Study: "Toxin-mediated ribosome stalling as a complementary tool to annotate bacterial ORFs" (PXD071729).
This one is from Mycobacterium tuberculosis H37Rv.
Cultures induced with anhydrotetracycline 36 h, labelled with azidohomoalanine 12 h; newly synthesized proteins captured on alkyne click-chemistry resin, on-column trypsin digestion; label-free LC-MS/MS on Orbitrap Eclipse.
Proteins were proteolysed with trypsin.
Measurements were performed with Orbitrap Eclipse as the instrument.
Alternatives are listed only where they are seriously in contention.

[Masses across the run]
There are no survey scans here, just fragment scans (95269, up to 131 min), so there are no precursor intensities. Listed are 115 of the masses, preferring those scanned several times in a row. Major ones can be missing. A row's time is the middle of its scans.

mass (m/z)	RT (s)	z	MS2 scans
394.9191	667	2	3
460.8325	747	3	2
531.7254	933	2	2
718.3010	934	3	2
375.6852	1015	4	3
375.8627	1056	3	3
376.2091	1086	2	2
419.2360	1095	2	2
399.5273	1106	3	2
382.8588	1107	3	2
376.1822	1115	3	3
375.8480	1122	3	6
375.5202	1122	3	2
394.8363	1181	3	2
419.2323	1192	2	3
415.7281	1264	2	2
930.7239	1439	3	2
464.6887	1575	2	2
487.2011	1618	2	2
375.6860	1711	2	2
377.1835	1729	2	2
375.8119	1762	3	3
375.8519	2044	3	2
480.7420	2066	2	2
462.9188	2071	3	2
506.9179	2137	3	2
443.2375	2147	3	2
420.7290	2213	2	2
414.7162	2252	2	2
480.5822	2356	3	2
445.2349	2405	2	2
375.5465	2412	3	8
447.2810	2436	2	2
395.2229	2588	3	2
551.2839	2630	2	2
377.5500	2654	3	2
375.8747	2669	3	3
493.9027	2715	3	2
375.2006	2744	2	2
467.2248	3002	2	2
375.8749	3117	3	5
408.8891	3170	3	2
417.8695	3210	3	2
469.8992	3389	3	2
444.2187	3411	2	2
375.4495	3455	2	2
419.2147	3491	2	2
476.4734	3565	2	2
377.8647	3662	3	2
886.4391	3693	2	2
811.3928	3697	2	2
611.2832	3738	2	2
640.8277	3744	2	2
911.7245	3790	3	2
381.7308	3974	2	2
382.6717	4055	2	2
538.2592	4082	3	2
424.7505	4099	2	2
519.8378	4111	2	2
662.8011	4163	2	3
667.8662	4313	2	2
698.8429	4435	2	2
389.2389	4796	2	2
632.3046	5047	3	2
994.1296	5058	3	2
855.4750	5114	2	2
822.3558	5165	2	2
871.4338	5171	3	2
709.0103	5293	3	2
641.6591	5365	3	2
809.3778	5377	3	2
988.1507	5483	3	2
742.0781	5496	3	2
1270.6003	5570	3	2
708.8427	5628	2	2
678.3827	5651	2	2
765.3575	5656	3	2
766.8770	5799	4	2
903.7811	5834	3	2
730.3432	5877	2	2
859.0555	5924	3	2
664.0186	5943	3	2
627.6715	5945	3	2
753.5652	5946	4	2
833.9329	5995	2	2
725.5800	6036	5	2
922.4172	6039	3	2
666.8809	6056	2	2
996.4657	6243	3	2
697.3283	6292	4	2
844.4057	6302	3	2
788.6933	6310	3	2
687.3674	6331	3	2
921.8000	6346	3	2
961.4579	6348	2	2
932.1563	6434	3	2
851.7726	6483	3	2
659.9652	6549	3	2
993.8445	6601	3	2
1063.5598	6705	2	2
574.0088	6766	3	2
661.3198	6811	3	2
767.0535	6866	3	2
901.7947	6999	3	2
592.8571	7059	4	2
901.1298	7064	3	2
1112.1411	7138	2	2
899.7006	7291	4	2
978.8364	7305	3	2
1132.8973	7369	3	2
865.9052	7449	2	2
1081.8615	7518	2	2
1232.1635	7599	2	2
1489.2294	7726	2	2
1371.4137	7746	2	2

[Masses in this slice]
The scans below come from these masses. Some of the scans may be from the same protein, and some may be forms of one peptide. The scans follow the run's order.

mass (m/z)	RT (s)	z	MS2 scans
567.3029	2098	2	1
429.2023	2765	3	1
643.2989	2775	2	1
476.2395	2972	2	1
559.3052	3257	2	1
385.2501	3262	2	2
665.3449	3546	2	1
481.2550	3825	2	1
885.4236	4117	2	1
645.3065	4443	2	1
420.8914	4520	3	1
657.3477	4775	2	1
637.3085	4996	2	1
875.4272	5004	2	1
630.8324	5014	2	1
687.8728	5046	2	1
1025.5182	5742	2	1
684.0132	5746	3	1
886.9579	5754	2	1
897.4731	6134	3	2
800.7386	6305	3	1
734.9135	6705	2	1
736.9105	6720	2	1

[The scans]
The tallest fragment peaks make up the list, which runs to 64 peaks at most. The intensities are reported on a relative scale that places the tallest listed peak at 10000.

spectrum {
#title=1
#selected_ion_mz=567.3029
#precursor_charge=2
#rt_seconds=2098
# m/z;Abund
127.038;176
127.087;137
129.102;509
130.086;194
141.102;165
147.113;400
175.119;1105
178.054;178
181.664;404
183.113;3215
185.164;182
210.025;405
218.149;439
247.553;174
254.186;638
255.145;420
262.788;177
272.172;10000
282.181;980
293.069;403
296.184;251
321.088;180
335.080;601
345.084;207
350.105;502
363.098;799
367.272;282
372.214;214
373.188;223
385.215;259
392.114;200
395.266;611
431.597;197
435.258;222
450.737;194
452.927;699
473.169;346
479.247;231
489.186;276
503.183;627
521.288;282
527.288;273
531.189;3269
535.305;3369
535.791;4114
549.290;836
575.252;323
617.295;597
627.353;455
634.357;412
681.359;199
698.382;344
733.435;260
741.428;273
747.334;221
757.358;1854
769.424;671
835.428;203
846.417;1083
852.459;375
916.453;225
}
Candidates:
1. RDEIIAAM[Oxidation]AK (confidence 90%)
Fragment assignments: precursor-CH4SO^2 = 535.305, b7 = 769.424, y1-H2O = 129.102, b5 = 627.353, y2 = 218.149, y1 = 147.113, b8-CH4SO = 852.459, b6 = 698.382, a7 = 741.428, y7 = 733.435, b7^2 = 385.215, b8 = 916.453, a3 = 373.188, b6-NH3 = 681.359, y1-NH3 = 130.086

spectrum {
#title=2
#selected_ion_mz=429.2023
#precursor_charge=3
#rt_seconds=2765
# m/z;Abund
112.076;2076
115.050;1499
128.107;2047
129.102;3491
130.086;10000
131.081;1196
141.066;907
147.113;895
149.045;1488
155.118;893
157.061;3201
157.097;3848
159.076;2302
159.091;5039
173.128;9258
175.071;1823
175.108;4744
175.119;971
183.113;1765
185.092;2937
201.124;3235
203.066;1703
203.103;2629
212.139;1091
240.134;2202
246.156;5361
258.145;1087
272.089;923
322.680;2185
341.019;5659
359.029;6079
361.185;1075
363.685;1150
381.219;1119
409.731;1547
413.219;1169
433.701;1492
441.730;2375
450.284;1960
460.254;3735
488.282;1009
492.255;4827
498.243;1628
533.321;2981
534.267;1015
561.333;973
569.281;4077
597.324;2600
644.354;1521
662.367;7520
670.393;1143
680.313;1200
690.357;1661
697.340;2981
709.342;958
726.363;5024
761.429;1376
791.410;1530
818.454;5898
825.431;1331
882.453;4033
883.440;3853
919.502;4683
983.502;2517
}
Candidates:
1. SDSLWQAHDAR (confidence 99%)
Fragment assignments: y2 = 246.156, immonium W = 159.091, y5 = 569.281, y6 = 697.340, a2 = 175.071, b2 = 203.066, y4 = 498.243, y7-NH3^2 = 433.701, y6-NH3 = 680.313, y3 = 361.185, y1 = 175.119, b3-H2O = 272.089

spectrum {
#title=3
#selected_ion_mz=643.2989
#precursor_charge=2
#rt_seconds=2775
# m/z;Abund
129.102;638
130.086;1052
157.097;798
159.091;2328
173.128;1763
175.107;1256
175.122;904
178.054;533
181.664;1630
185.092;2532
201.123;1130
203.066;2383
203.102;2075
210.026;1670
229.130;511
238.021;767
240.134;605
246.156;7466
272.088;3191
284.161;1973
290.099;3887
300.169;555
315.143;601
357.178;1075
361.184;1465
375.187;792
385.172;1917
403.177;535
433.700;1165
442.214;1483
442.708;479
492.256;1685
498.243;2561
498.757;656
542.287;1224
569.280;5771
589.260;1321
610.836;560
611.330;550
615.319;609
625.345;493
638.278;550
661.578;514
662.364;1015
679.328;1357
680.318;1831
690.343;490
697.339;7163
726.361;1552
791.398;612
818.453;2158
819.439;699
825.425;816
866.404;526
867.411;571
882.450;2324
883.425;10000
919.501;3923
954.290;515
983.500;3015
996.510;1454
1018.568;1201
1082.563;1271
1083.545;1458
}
The same neutral mass as scan 2, in a different charge state and at about the same time. Shared peaks include scan 2's b2, y1, y2, y3, y4, y5 and y6.
Candidates:
1. SDSLWQAHDAR (confidence 99%)
Fragment assignments: y7 = 883.425, y2 = 246.156, y6 = 697.339, y5 = 569.280, b3 = 290.099, b3-H2O = 272.088, y4 = 498.243, b2 = 203.066, immonium W = 159.091, b4-H2O = 385.172, y6-NH3 = 680.318, internal SL-CO = 173.128, y7^2 = 442.214, y3 = 361.184, y9 = 1083.545, y8 = 996.510, y6-H2O = 679.328, b5 = 589.260, y7-NH3^2 = 433.700, internal SL = 201.123, y1 = 175.122, a4 = 375.187, y8^2 = 498.757, y7-NH3+i = 867.411, internal LW = 300.169, b4 = 403.177, y7-NH3 = 866.404, y2-NH3 = 229.130

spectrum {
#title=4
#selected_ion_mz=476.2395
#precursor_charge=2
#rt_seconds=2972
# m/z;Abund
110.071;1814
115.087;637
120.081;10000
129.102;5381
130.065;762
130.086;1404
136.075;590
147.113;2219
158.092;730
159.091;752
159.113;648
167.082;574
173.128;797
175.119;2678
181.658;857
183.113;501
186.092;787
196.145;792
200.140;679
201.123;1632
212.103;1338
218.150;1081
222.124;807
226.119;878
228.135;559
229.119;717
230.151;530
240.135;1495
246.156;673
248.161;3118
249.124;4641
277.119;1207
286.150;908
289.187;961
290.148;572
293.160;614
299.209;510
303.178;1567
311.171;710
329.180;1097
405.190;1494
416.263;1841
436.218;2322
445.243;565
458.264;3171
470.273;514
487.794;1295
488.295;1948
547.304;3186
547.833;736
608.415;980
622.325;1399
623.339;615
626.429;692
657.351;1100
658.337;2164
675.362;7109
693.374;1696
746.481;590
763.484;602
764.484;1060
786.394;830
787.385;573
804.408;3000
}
Candidates:
1. FEQMLQR (confidence 99%)
Fragment assignments: immonium F = 120.081, y5 = 675.362, a2 = 249.124, y4 = 547.304, y6 = 804.408, y1 = 175.119, y5-NH3 = 658.337, y3 = 416.263, y2 = 303.178, b2 = 277.119, y2-NH3 = 286.150, y6-H2O = 786.394, y1-NH3 = 158.092, y6-NH3 = 787.385

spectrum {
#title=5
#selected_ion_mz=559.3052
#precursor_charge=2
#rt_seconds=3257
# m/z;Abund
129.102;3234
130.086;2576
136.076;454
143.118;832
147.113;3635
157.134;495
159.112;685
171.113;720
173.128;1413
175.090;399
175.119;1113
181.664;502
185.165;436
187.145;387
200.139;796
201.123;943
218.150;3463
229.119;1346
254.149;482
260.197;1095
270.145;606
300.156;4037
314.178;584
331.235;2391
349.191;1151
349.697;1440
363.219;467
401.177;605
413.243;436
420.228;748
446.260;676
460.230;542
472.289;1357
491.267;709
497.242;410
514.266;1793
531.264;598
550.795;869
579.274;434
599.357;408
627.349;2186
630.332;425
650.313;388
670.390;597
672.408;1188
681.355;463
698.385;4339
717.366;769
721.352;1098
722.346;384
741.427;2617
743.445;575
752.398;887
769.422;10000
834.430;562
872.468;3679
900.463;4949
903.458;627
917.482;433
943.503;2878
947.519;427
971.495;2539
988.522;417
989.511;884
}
Compared with scan 1, this peptide measures about 16.00 Da lighter. The peaks in common include scan 1's b5, b6, b7, y1 and y2. Moved by the same mass: scan 1's b8 to 900.463.
Candidates:
1. RDEIIAAMAK (confidence 99%)
Fragment assignments: b7 = 769.422, b8 = 900.463, b6 = 698.385, a8 = 872.468, y1 = 147.113, y2 = 218.150, y1-H2O = 129.102, y9-H2O = 943.503, a7 = 741.427, y1-NH3 = 130.086, b9 = 971.495, b5 = 627.349, b4 = 514.266, b6^2 = 349.697, y3 = 349.191, y2-NH3 = 201.123, b7-NH3 = 752.398, precursor-NH3^2 = 550.795, y2-H2O = 200.139, y4 = 420.228, y5 = 491.267, b3 = 401.177, a6 = 670.390, b5^2 = 314.178, b6-NH3 = 681.355, b4-NH3 = 497.242, a5 = 599.357

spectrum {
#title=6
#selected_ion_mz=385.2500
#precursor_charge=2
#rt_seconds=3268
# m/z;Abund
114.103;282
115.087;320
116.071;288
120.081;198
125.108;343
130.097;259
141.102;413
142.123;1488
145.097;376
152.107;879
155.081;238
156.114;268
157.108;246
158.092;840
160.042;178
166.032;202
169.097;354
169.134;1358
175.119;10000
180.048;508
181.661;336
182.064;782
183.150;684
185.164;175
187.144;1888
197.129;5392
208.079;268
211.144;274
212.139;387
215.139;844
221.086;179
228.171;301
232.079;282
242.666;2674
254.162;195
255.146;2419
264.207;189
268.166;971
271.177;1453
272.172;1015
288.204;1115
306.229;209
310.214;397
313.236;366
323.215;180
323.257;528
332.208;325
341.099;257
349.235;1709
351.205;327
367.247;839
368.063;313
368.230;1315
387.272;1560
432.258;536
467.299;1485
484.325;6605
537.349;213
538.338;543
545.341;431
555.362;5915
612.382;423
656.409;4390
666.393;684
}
Candidates:
1. LTAPVIR (confidence 99%)
Fragment assignments: y1 = 175.119, y4 = 484.325, y5 = 555.362, b2-H2O = 197.129, y6 = 656.409, y4^2 = 242.666, a2 = 187.144, y3 = 387.272, y4-NH3 = 467.299, y2-NH3 = 271.177, y2 = 288.204, b3-H2O = 268.166, b2 = 215.139, y1-NH3 = 158.092, y5-NH3 = 538.338, internal AP-CO = 141.102, internal PVI = 310.214, internal AP = 169.097, y1-H2O = 157.108

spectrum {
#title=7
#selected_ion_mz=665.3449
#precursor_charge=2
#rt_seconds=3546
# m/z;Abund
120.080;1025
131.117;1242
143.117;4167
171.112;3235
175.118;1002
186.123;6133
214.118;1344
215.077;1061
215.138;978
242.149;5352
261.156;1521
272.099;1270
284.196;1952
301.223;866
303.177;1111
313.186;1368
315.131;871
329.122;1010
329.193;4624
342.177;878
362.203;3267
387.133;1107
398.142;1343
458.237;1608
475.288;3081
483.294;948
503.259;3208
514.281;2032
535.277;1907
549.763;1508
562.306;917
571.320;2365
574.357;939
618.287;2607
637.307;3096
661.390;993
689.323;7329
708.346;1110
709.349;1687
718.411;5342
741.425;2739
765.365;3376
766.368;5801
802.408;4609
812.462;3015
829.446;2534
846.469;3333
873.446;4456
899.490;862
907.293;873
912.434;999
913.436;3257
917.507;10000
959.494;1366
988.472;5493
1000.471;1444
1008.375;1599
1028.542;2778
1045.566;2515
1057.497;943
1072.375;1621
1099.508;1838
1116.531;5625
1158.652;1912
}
Candidates:
1. IEQM[Oxidation]AGLLEPGR (confidence 90%)
Fragment assignments: y3 = 329.193, y8 = 812.462, y7 = 741.425, y5 = 571.320, y10-H2O^2 = 535.277, y4 = 458.237, y9 = 959.494, y1 = 175.118, a2 = 215.138
Probable second peptide in the scan: AVLQAQGSVLTNK (2+, m/z 664.88): b2 = 171.112, y2 = 261.156, b3 = 284.196, y3 = 362.203, y4 = 475.288, b5 = 483.294, y5 = 574.357, y6 = 661.390, y7 = 718.411, y8 = 846.469, y9 = 917.507, y10 = 1045.566, y11 = 1158.652

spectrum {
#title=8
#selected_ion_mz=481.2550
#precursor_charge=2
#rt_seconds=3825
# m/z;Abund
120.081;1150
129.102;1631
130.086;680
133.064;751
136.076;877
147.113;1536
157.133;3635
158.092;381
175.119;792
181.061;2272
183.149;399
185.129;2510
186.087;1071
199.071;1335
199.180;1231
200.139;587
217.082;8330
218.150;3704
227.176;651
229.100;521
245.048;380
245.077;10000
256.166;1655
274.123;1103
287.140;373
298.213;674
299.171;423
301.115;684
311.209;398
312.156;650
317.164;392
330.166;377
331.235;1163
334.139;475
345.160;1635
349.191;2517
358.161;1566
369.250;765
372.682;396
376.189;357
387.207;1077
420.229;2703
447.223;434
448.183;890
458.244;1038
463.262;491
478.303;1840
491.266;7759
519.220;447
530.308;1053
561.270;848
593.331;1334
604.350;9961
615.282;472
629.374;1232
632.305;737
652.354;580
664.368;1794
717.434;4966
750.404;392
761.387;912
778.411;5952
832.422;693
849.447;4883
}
Relative to scan 5, the neutral mass is about 156.10 Da lighter. Shared peaks include that scan's y1, y2, y3, y4 and y5. Moved by the same mass: scan 5's b3 to 245.077 (b2 here), b4 to 358.161 (b3 here).
Candidates:
1. DEIIAAMAK (confidence 99%)
Fragment assignments: b2 = 245.077, y6 = 604.350, a2 = 217.082, y5 = 491.266, y7 = 717.434, y2 = 218.150, y4 = 420.229, y3 = 349.191, internal IAA = 256.166, internal AAMA = 345.160, y1-H2O = 129.102, b3 = 358.161, y1 = 147.113, internal II-CO = 199.180, internal AAM = 274.123, internal IAAM = 387.207, internal IIAA = 369.250, y1-NH3 = 130.086, internal IIA = 298.213, internal II = 227.176, y2-H2O = 200.139, a3 = 330.166
Probable second peptide in the scan: LANADFLAK (2+, m/z 481.77): b2 = 185.129, b3 = 299.171, y3 = 331.235, y4 = 478.303, y5 = 593.331, b6 = 632.305, y6 = 664.368, y7 = 778.411, y8 = 849.447

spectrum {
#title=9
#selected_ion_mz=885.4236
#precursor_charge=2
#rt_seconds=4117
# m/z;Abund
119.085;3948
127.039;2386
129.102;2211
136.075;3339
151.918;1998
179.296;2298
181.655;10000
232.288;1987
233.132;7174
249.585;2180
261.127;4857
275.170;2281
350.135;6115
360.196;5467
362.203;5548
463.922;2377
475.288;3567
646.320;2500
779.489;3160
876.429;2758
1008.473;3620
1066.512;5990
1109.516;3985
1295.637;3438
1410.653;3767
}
Candidates:
1. M[Oxidation]LVDTQGTDQW[Trp->Kynurenin]ISAGK (confidence 35%)
Fragment assignments: a2 = 233.132, y10 = 1066.512, y4 = 362.203, b3 = 360.196, b2 = 261.127, y13 = 1410.653, y5 = 475.288, y12 = 1295.637, y3 = 275.170, y1-H2O = 129.102

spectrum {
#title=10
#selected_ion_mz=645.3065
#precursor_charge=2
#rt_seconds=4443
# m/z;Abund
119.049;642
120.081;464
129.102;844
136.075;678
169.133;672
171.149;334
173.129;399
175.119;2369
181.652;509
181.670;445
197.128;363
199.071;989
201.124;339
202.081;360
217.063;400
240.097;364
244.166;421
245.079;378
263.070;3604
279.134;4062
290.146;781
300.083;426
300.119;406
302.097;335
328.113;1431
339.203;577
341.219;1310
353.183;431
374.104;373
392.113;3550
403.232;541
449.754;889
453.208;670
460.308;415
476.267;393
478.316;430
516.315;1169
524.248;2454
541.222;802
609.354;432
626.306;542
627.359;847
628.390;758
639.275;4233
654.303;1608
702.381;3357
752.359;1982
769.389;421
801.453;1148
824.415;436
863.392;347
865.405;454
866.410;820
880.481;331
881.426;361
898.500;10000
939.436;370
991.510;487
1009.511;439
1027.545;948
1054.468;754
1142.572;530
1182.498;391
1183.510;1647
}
Candidates:
1. M[Oxidation]DEPVGELLDR (confidence 99%)
Fragment assignments: y8 = 898.500, b2 = 263.070, b3 = 392.113, y6 = 702.381, y1 = 175.119, b3-CH4SO = 328.113, y4 = 516.315, y7 = 801.453, b2-CH4SO = 199.071, y9 = 1027.545, y8^2 = 449.754, y2 = 290.146, internal PV-CO = 169.133, y3 = 403.232, y10 = 1142.572, internal DE = 245.079, b3-H2O = 374.104, internal PV = 197.128

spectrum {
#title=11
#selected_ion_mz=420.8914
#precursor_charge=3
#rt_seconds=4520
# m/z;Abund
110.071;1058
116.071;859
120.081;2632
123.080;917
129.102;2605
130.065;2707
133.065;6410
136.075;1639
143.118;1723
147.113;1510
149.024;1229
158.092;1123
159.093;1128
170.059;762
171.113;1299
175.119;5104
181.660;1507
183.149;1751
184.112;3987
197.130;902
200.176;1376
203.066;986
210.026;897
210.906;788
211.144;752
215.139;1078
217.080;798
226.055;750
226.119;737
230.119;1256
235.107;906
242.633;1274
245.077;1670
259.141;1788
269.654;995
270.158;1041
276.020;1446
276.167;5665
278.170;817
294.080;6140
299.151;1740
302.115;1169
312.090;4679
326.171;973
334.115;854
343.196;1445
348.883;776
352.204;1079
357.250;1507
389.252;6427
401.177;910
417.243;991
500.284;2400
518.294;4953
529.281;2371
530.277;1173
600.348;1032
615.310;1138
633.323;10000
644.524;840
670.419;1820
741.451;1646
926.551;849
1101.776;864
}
Candidates:
1. KVDWVDEITR (confidence 99%)
Fragment assignments: y5 = 633.323, y3 = 389.252, y2 = 276.167, y1 = 175.119, y4 = 518.294, y4-H2O = 500.284, b4 = 529.281, y2-NH3 = 259.141, b3 = 343.196, a2 = 200.176, y5-H2O = 615.310, immonium W = 159.093, y1-NH3 = 158.092, b3-NH3 = 326.171, b2-NH3 = 211.144

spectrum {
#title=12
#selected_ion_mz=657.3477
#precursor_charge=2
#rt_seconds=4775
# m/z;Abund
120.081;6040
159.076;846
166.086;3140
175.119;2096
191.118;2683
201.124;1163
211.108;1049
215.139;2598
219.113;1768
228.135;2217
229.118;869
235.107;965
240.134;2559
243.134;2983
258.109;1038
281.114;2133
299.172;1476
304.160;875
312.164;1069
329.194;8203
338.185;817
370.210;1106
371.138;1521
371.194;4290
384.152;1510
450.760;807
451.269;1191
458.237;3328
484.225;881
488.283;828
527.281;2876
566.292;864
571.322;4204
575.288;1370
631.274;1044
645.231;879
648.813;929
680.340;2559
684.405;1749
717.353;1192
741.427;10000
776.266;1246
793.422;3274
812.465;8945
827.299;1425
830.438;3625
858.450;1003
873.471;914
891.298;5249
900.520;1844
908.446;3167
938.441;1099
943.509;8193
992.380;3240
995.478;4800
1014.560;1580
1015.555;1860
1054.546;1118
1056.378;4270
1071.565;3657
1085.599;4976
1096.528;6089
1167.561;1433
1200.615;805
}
Relative to scan 7, this peptide measures about 15.99 Da lighter. Shared peaks include that scan's y1, y3, y4, y5, y7 and y8. Moved by the same mass: scan 7's y9 to 943.509.
Candidates:
1. IEQMAGLLEPGR (confidence 99%)
Fragment assignments: y7 = 741.427, y8 = 812.465, y3 = 329.194, y9 = 943.509, b3 = 371.194, y5 = 571.322, y10 = 1071.565, y4 = 458.237, b2 = 243.134, y10-H2O^2 = 527.281, a2 = 215.139, y1 = 175.119, y6 = 684.405, y10-NH3 = 1054.546, y3-NH3 = 312.164, internal EQ = 258.109, b4-H2O = 484.225, y11 = 1200.615
Probable second peptide in the scan: FATSDLNDLYR (2+, m/z 657.82): b2 = 219.113, y2 = 338.185, y3 = 451.269, y4 = 566.292, y5 = 680.340, y6 = 793.422, y7 = 908.446, y8 = 995.478, y9 = 1096.528, y10 = 1167.561

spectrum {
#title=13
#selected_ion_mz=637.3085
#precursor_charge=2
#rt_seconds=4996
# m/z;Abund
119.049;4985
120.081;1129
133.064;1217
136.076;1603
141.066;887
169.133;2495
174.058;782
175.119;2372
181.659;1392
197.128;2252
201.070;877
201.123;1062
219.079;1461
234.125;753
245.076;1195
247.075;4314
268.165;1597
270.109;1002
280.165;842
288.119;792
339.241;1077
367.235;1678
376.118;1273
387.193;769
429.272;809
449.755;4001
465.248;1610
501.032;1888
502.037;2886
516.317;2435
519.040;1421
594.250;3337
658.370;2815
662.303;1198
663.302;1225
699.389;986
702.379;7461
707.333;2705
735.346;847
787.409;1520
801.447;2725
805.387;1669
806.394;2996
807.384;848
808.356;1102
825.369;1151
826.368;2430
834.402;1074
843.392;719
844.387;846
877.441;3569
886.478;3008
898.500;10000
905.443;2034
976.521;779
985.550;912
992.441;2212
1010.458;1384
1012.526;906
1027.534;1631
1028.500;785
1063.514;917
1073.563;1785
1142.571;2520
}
Against scan 10, the neutral mass is about 16.00 Da lighter. Shared peaks include scan 10's y1, y4, y6, y7, y8, y8^2 and y10. Moved by the same mass: scan 10's b2 to 247.075, b3 to 376.118.
Candidates:
1. MDEPVGELLDR (confidence 99%)
Fragment assignments: y8 = 898.500, y6 = 702.379, b2 = 247.075, y8^2 = 449.755, y7 = 801.447, y10 = 1142.571, y4 = 516.317, y1 = 175.119, a2 = 219.079, b3 = 376.118
Probable second peptide in the scan: ASEVVEPWSLR (2+, m/z 636.83): b3 = 288.119, y5 = 658.370, y6 = 787.409, y7 = 886.478, y8 = 985.550

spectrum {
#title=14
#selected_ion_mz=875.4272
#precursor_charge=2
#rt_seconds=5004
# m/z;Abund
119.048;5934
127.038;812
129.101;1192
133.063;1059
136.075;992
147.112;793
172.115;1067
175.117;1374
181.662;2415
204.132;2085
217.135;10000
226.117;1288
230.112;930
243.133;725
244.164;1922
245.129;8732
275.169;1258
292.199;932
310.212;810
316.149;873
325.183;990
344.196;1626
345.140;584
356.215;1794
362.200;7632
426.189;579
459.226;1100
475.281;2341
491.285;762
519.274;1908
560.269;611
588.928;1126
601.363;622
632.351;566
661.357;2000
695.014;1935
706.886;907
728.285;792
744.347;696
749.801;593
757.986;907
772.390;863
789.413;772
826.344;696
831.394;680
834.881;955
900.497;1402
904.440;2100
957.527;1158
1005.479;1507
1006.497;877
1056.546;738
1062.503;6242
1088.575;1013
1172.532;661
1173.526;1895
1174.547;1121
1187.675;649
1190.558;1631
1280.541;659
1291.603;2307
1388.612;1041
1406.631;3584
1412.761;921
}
Candidates:
1. MLVDTQGTDQWISAGK (confidence 99%)
Fragment assignments: a2 = 217.135, b2 = 245.129, y4 = 362.200, y10 = 1062.503, y13 = 1406.631, y5 = 475.281, y12 = 1291.603, y8 = 904.440, y2 = 204.132, y6 = 661.357, y11-NH3 = 1173.526, y11 = 1190.558, b3 = 344.196, y9 = 1005.479, y3 = 275.169, y1-H2O = 129.101, b4 = 459.226, b12 = 1388.612, internal TQ = 230.112, internal VDT = 316.149, y7-NH3 = 772.390, y1 = 147.112, y7 = 789.413, y14-H2O^2 = 744.347, y11-H2O = 1172.532, b5 = 560.269

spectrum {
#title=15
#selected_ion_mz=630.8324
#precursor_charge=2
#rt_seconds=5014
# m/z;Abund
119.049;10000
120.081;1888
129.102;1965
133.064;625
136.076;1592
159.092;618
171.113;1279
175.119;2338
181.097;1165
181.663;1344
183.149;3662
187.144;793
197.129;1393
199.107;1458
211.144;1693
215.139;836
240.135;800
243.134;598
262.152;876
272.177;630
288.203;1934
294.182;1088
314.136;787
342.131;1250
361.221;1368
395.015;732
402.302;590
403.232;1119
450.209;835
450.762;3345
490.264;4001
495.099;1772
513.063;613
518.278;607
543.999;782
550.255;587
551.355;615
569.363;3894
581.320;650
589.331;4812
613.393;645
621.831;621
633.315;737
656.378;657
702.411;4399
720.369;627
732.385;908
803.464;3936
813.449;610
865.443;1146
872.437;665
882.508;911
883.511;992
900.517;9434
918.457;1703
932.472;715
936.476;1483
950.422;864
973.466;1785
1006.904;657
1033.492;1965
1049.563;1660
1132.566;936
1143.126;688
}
Candidates:
1. KVDWVDEITR (confidence 90%)
Fragment assignments: y1 = 175.119, y8 = 1033.492, y7 = 918.457, b2-NH3 = 211.144, y9 = 1132.566, y6 = 732.385, y5 = 633.315, precursor-H2O^2 = 621.831, immonium W = 159.092

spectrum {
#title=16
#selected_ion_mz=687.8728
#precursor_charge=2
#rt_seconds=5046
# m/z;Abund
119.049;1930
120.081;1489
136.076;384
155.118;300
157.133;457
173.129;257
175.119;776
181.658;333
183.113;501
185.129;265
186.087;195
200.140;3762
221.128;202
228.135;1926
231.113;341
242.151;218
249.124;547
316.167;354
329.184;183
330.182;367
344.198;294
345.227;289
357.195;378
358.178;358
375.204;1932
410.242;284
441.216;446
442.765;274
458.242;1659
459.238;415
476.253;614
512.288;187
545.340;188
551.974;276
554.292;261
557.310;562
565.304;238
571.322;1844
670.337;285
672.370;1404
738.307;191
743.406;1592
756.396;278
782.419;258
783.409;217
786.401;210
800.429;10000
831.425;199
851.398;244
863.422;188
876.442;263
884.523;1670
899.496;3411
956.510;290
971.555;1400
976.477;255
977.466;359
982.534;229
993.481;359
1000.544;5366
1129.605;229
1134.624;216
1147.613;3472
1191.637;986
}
Candidates:
1. NLFTVGATPEVAR (confidence 99%)
Fragment assignments: y8 = 800.429, y10 = 1000.544, a2 = 200.140, y11 = 1147.613, y9 = 899.496, b3 = 375.204, b2 = 228.135, y5 = 571.322, b4-H2O = 458.242, y7 = 743.406, immonium F = 120.081, y6 = 672.370, y1 = 175.119, b4 = 476.253, b5-H2O = 557.310, internal FT = 249.124, b3-H2O = 357.195, b3-NH3 = 358.178, internal FT-H2O = 231.113, y3 = 345.227, y5-NH3 = 554.292, y8-H2O = 782.419, y11-H2O^2 = 565.304, y10-H2O = 982.534, y8-NH3 = 783.409, internal FT-CO = 221.128, internal TVGA = 329.184

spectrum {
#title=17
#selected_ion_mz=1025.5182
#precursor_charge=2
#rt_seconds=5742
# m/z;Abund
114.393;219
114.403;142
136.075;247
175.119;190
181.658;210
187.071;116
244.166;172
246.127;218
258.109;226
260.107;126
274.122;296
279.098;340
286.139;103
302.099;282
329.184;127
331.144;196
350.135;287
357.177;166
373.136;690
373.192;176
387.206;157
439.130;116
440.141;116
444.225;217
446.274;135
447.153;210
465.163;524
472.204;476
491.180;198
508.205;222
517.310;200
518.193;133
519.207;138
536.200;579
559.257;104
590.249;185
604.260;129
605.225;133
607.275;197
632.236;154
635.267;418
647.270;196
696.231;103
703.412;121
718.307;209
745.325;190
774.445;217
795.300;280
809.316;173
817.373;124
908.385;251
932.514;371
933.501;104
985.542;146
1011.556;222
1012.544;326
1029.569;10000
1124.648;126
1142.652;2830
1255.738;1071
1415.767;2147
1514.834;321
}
Candidates:
1. YDADAVC[Carbamidomethyl]IIPGTASVAGITR (confidence 99%)
Fragment assignments: y11 = 1029.569, y12 = 1142.652, y14 = 1415.767, y13 = 1255.738, internal DADA = 373.136, b5 = 536.200, b4 = 465.163, b6 = 635.267, y10 = 932.514, b2 = 279.098, y11-NH3 = 1012.544, y15 = 1514.834, internal C[Carbamidomethyl]I = 274.122, b3 = 350.135, internal DAD = 302.099, b7 = 795.300, b8 = 908.385, immonium Y = 136.075, internal ADA = 258.109, a5 = 508.205, y11-H2O = 1011.556, internal C[Carbamidomethyl]I-CO = 246.127, internal AVC[Carbamidomethyl]I = 444.225, y8 = 774.445, b4-H2O = 447.153, y5 = 517.310, a6 = 607.275, internal AVC[Carbamidomethyl] = 331.144, y1 = 175.119, internal VC[Carbamidomethyl]I = 373.192, internal ADAV = 357.177, internal C[Carbamidomethyl]II = 387.206, y4 = 446.274, b5-H2O = 518.193, internal ASVA = 329.184, internal VC[Carbamidomethyl] = 260.107, y12-H2O = 1124.648, y7 = 703.412, internal DA = 187.071, internal DAV = 286.139

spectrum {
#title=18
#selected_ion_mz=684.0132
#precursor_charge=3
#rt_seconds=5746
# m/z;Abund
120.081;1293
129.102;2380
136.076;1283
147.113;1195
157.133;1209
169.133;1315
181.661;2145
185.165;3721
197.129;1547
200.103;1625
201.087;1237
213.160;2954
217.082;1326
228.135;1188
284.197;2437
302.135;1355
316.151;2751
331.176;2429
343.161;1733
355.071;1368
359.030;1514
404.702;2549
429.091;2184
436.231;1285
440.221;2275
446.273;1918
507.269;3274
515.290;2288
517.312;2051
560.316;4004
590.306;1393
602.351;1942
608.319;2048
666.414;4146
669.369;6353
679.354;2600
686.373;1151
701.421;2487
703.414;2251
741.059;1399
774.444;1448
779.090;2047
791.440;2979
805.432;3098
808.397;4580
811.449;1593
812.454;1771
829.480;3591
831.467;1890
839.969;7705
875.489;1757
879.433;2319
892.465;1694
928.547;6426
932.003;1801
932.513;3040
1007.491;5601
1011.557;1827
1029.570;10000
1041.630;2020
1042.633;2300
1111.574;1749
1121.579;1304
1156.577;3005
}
The same neutral mass as scan 17, in a different charge state and at about the same time. Recurring here: scan 17's y4, y5, y7, y8, y10 and y11.
Candidates:
1. YDADAVC[Carbamidomethyl]IIPGTASVAGITR (confidence 90%)
Fragment assignments: y11 = 1029.570, y10 = 932.513, y11^2 = 515.290, y7 = 703.414, y5 = 517.312, y4 = 446.273, y11-H2O = 1011.557, y9 = 875.489, y8 = 774.444, immonium Y = 136.076, y7-NH3 = 686.373
Probable second peptide in the scan: HANIATAEAQIVQVDQVLK (3+, m/z 683.38): y1 = 147.113, b4 = 436.231, b5 = 507.269, y5 = 602.351, b6 = 608.319, b7 = 679.354, y6 = 701.421, b8 = 808.397, y7 = 829.480, b9 = 879.433, y8 = 928.547, b10 = 1007.491, y9 = 1041.630

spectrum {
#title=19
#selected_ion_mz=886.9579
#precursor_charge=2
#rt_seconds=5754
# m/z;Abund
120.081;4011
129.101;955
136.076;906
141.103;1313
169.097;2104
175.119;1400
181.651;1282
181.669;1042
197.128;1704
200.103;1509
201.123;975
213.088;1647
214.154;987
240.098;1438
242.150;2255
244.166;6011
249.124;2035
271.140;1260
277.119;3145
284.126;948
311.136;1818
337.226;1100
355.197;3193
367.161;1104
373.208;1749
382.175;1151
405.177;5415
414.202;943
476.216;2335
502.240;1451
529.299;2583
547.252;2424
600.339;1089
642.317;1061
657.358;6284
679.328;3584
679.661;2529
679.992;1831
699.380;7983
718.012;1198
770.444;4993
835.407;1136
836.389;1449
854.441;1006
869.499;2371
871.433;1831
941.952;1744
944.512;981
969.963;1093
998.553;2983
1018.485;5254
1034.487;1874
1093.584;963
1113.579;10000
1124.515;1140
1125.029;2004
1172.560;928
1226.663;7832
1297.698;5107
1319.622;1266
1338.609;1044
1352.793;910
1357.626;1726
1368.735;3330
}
Candidates:
1. FEQAAIDEVLGAGVEPK (confidence 99%)
Fragment assignments: y11 = 1113.579, y12 = 1226.663, y7 = 657.358, y2 = 244.166, b3 = 405.177, y13 = 1297.698, y8 = 770.444, immonium F = 120.081, y14 = 1368.735, y3-H2O = 355.197, b2 = 277.119, y10 = 998.553, y5 = 529.299, b5 = 547.252, b4 = 476.216, a2 = 249.124, y3 = 373.208, internal QA = 200.103, internal QAA = 271.140, y6 = 600.339, y1-H2O = 129.101
Probable second peptide in the scan: AAVPAPDPGPDAGAIWHYGDPLGEQR (3+, m/z 886.43): y1 = 175.119, b3 = 242.150, y6 = 699.380, y8 = 871.433, y9 = 1034.487, y11 = 1357.626

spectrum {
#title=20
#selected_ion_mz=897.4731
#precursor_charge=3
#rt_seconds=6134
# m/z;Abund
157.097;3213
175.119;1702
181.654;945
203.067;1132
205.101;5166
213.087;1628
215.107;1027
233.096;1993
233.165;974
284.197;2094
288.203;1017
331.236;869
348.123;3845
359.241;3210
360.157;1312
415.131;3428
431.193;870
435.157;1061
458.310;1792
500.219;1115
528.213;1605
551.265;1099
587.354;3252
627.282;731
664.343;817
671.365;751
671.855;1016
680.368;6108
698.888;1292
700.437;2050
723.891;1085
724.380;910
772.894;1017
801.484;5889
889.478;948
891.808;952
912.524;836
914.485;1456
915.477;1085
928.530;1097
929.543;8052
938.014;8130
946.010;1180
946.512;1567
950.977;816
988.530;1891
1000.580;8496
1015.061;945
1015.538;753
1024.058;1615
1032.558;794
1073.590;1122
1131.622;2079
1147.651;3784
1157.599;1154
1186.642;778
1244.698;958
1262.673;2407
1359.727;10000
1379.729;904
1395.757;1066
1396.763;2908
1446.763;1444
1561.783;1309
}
Candidates:
1. QGMDLVATPPVAMAGHSQGVLAVEALK (confidence 60%)
Fragment assignments: y19^2 = 938.014, b4-NH3 = 415.131, y20^2 = 988.530, y21^2 = 1024.058, b5-NH3 = 528.213, y22^2 = 1073.590, precursor-NH3^3 = 891.808, y18^2 = 889.478, y21-H2O^2 = 1015.061, y3 = 331.236, y21-NH3^2 = 1015.538, b6-NH3 = 627.282
Probable second peptide in the scan: TMDSPDFAQTIEVAIR (2+, m/z 897.44): y1 = 175.119, b2 = 233.096, y2 = 288.203, b3 = 348.123, y3 = 359.241, b4 = 435.157, y4 = 458.310, y5 = 587.354, y6 = 700.437, y7 = 801.484, y8 = 929.543, y9 = 1000.580, y10 = 1147.651, y11 = 1262.673, y12 = 1359.727, y13 = 1446.763, y14 = 1561.783

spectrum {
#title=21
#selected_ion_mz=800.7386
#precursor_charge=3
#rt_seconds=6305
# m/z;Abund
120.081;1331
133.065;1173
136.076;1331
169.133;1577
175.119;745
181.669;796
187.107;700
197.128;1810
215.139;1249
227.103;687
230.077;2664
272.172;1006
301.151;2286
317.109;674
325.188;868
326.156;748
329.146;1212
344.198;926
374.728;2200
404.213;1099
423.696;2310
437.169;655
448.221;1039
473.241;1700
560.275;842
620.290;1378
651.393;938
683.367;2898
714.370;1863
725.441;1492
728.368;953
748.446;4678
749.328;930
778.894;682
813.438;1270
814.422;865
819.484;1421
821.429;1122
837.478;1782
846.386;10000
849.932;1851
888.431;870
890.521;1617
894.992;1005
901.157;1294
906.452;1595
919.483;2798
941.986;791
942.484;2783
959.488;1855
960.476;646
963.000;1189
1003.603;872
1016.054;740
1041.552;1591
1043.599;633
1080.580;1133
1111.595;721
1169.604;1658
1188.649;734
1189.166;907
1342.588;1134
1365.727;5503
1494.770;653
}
Candidates:
1. GGDVFSPVFEPVQVEVGFHTPR (confidence 99%)
Fragment assignments: y12 = 1365.727, y12^2 = 683.367, y16^2 = 919.483, y8 = 942.484, b3 = 230.077, a4 = 301.151, y6 = 714.370, internal PVFE = 473.241, y10 = 1169.604, y9 = 1041.552, immonium F = 120.081, y7 = 813.438, b4 = 329.146, y17^2 = 963.000, y14^2 = 821.429, y2 = 272.172, internal PVF = 344.198, b9-H2O = 888.431, internal PVQ = 325.188, y1 = 175.119, y13 = 1494.770
Probable second peptide in the scan: WGSLYDALYGTDVIPETDGAEK (3+, m/z 800.71): y4 = 404.213, y6 = 620.290, y7 = 749.328, y8 = 846.386, b12 = 1342.588

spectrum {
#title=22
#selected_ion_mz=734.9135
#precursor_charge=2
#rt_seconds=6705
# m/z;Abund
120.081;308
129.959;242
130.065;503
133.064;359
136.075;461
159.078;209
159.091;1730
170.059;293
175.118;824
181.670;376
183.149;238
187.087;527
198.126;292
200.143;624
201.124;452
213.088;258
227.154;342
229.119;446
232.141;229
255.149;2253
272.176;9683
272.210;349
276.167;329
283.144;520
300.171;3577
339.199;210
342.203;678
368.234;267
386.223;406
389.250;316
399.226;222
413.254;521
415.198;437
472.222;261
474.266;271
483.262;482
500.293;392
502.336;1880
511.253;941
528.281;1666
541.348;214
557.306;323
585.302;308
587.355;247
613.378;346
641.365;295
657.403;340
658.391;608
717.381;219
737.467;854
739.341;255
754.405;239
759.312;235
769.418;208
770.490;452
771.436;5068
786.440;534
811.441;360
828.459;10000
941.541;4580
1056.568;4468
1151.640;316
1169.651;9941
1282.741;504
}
Candidates:
1. WILDLGPGDILTR (confidence 99%)
Fragment assignments: y8 = 828.459, y11 = 1169.651, a2 = 272.176, y7 = 771.436, y9 = 941.541, y10 = 1056.568, b2 = 300.171, y4 = 502.336, immonium W = 159.091, b4 = 528.281, y1 = 175.118, internal ILD = 342.203, b3 = 413.254, y12 = 1282.741, internal LD-CO = 201.124, internal LD = 229.119, y7^2 = 386.223, y2 = 276.167, y11-H2O = 1151.640, y3 = 389.250, b5 = 641.365, y7-NH3 = 754.405, internal LDLG = 399.226

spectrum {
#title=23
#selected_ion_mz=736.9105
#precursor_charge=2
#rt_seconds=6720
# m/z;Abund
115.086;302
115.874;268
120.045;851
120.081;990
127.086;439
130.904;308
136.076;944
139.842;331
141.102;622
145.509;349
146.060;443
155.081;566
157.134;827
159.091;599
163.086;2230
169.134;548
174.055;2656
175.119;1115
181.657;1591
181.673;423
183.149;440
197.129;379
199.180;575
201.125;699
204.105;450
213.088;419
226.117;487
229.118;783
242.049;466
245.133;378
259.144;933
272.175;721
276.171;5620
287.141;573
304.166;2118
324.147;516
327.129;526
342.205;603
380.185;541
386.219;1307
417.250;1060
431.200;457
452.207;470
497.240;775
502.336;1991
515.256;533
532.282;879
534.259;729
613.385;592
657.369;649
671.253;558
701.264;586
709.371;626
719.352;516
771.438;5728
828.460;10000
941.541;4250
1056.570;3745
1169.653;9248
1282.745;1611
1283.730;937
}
Compared with scan 22, this peptide measures about 3.99 Da heavier. The peaks in common include scan 22's y4, y7, y7^2, y8, y9, y10, y11 and y12. Shifted by that mass: that scan's b2 to 304.166, b3 to 417.250, b4 to 532.282.
Candidates:
1. W[Trp->Kynurenin]ILDLGPGDILTR (confidence 90%)
Fragment assignments: y8 = 828.460, y11 = 1169.653, y7 = 771.438, y2 = 276.171, y9 = 941.541, y10 = 1056.570, a1 = 163.086, b2 = 304.166, y4 = 502.336, y12 = 1282.745, y7^2 = 386.219, y1 = 175.119, b3 = 417.250, y2-NH3 = 259.144, b4 = 532.282, internal LD = 229.118, internal LD-CO = 201.125, internal ILD = 342.205, immonium W = 159.091, internal GP = 155.081, internal GPGD = 327.129, internal GP-CO = 127.086

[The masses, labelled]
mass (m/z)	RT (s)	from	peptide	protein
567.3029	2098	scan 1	RDEIIAAM[Oxidation]AK	fas
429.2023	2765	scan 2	SDSLWQAHDAR	fas
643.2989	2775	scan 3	SDSLWQAHDAR	fas
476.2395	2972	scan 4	FEQMLQR	fas
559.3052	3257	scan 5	RDEIIAAMAK	fas
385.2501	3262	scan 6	LTAPVIR	fas
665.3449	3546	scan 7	IEQM[Oxidation]AGLLEPGR	fas
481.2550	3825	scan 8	DEIIAAMAK	fas
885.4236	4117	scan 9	M[Oxidation]LVDTQGTDQW[Trp->Kynurenin]ISAGK (only a guess)	fas, if the peptide is right
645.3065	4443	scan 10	M[Oxidation]DEPVGELLDR	fas
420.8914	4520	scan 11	KVDWVDEITR	fas
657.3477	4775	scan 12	IEQMAGLLEPGR	fas
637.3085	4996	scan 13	MDEPVGELLDR	fas
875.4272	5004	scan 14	MLVDTQGTDQWISAGK	fas
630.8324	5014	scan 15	KVDWVDEITR	fas
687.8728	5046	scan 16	NLFTVGATPEVAR	fas
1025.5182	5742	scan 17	YDADAVC[Carbamidomethyl]IIPGTASVAGITR	fas
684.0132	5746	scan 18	YDADAVC[Carbamidomethyl]IIPGTASVAGITR	fas
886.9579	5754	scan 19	FEQAAIDEVLGAGVEPK	fas
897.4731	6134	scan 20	QGMDLVATPPVAMAGHSQGVLAVEALK (uncertain)	fas, if the peptide is right
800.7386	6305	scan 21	GGDVFSPVFEPVQVEVGFHTPR	fas
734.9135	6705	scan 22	WILDLGPGDILTR	fas
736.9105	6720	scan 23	W[Trp->Kynurenin]ILDLGPGDILTR	fas

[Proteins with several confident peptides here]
- Scans 1, 2, 3, 4, 5, 6, 7, 8, 10, 11, 12, 13, 14, 15, 16, 17, 18, 19, 21, 22 and 23: 14 peptides of Probable fatty acid synthase Fas (Fatty acid synthetase) (fas, P95029). These scans cover residues 269-290, 323-332, 340-359, 376-388, 462-473, 654-669, 713-722, 773-779 and 859-917 of its 3069 residues. Scans 9 and 20 may belong here too.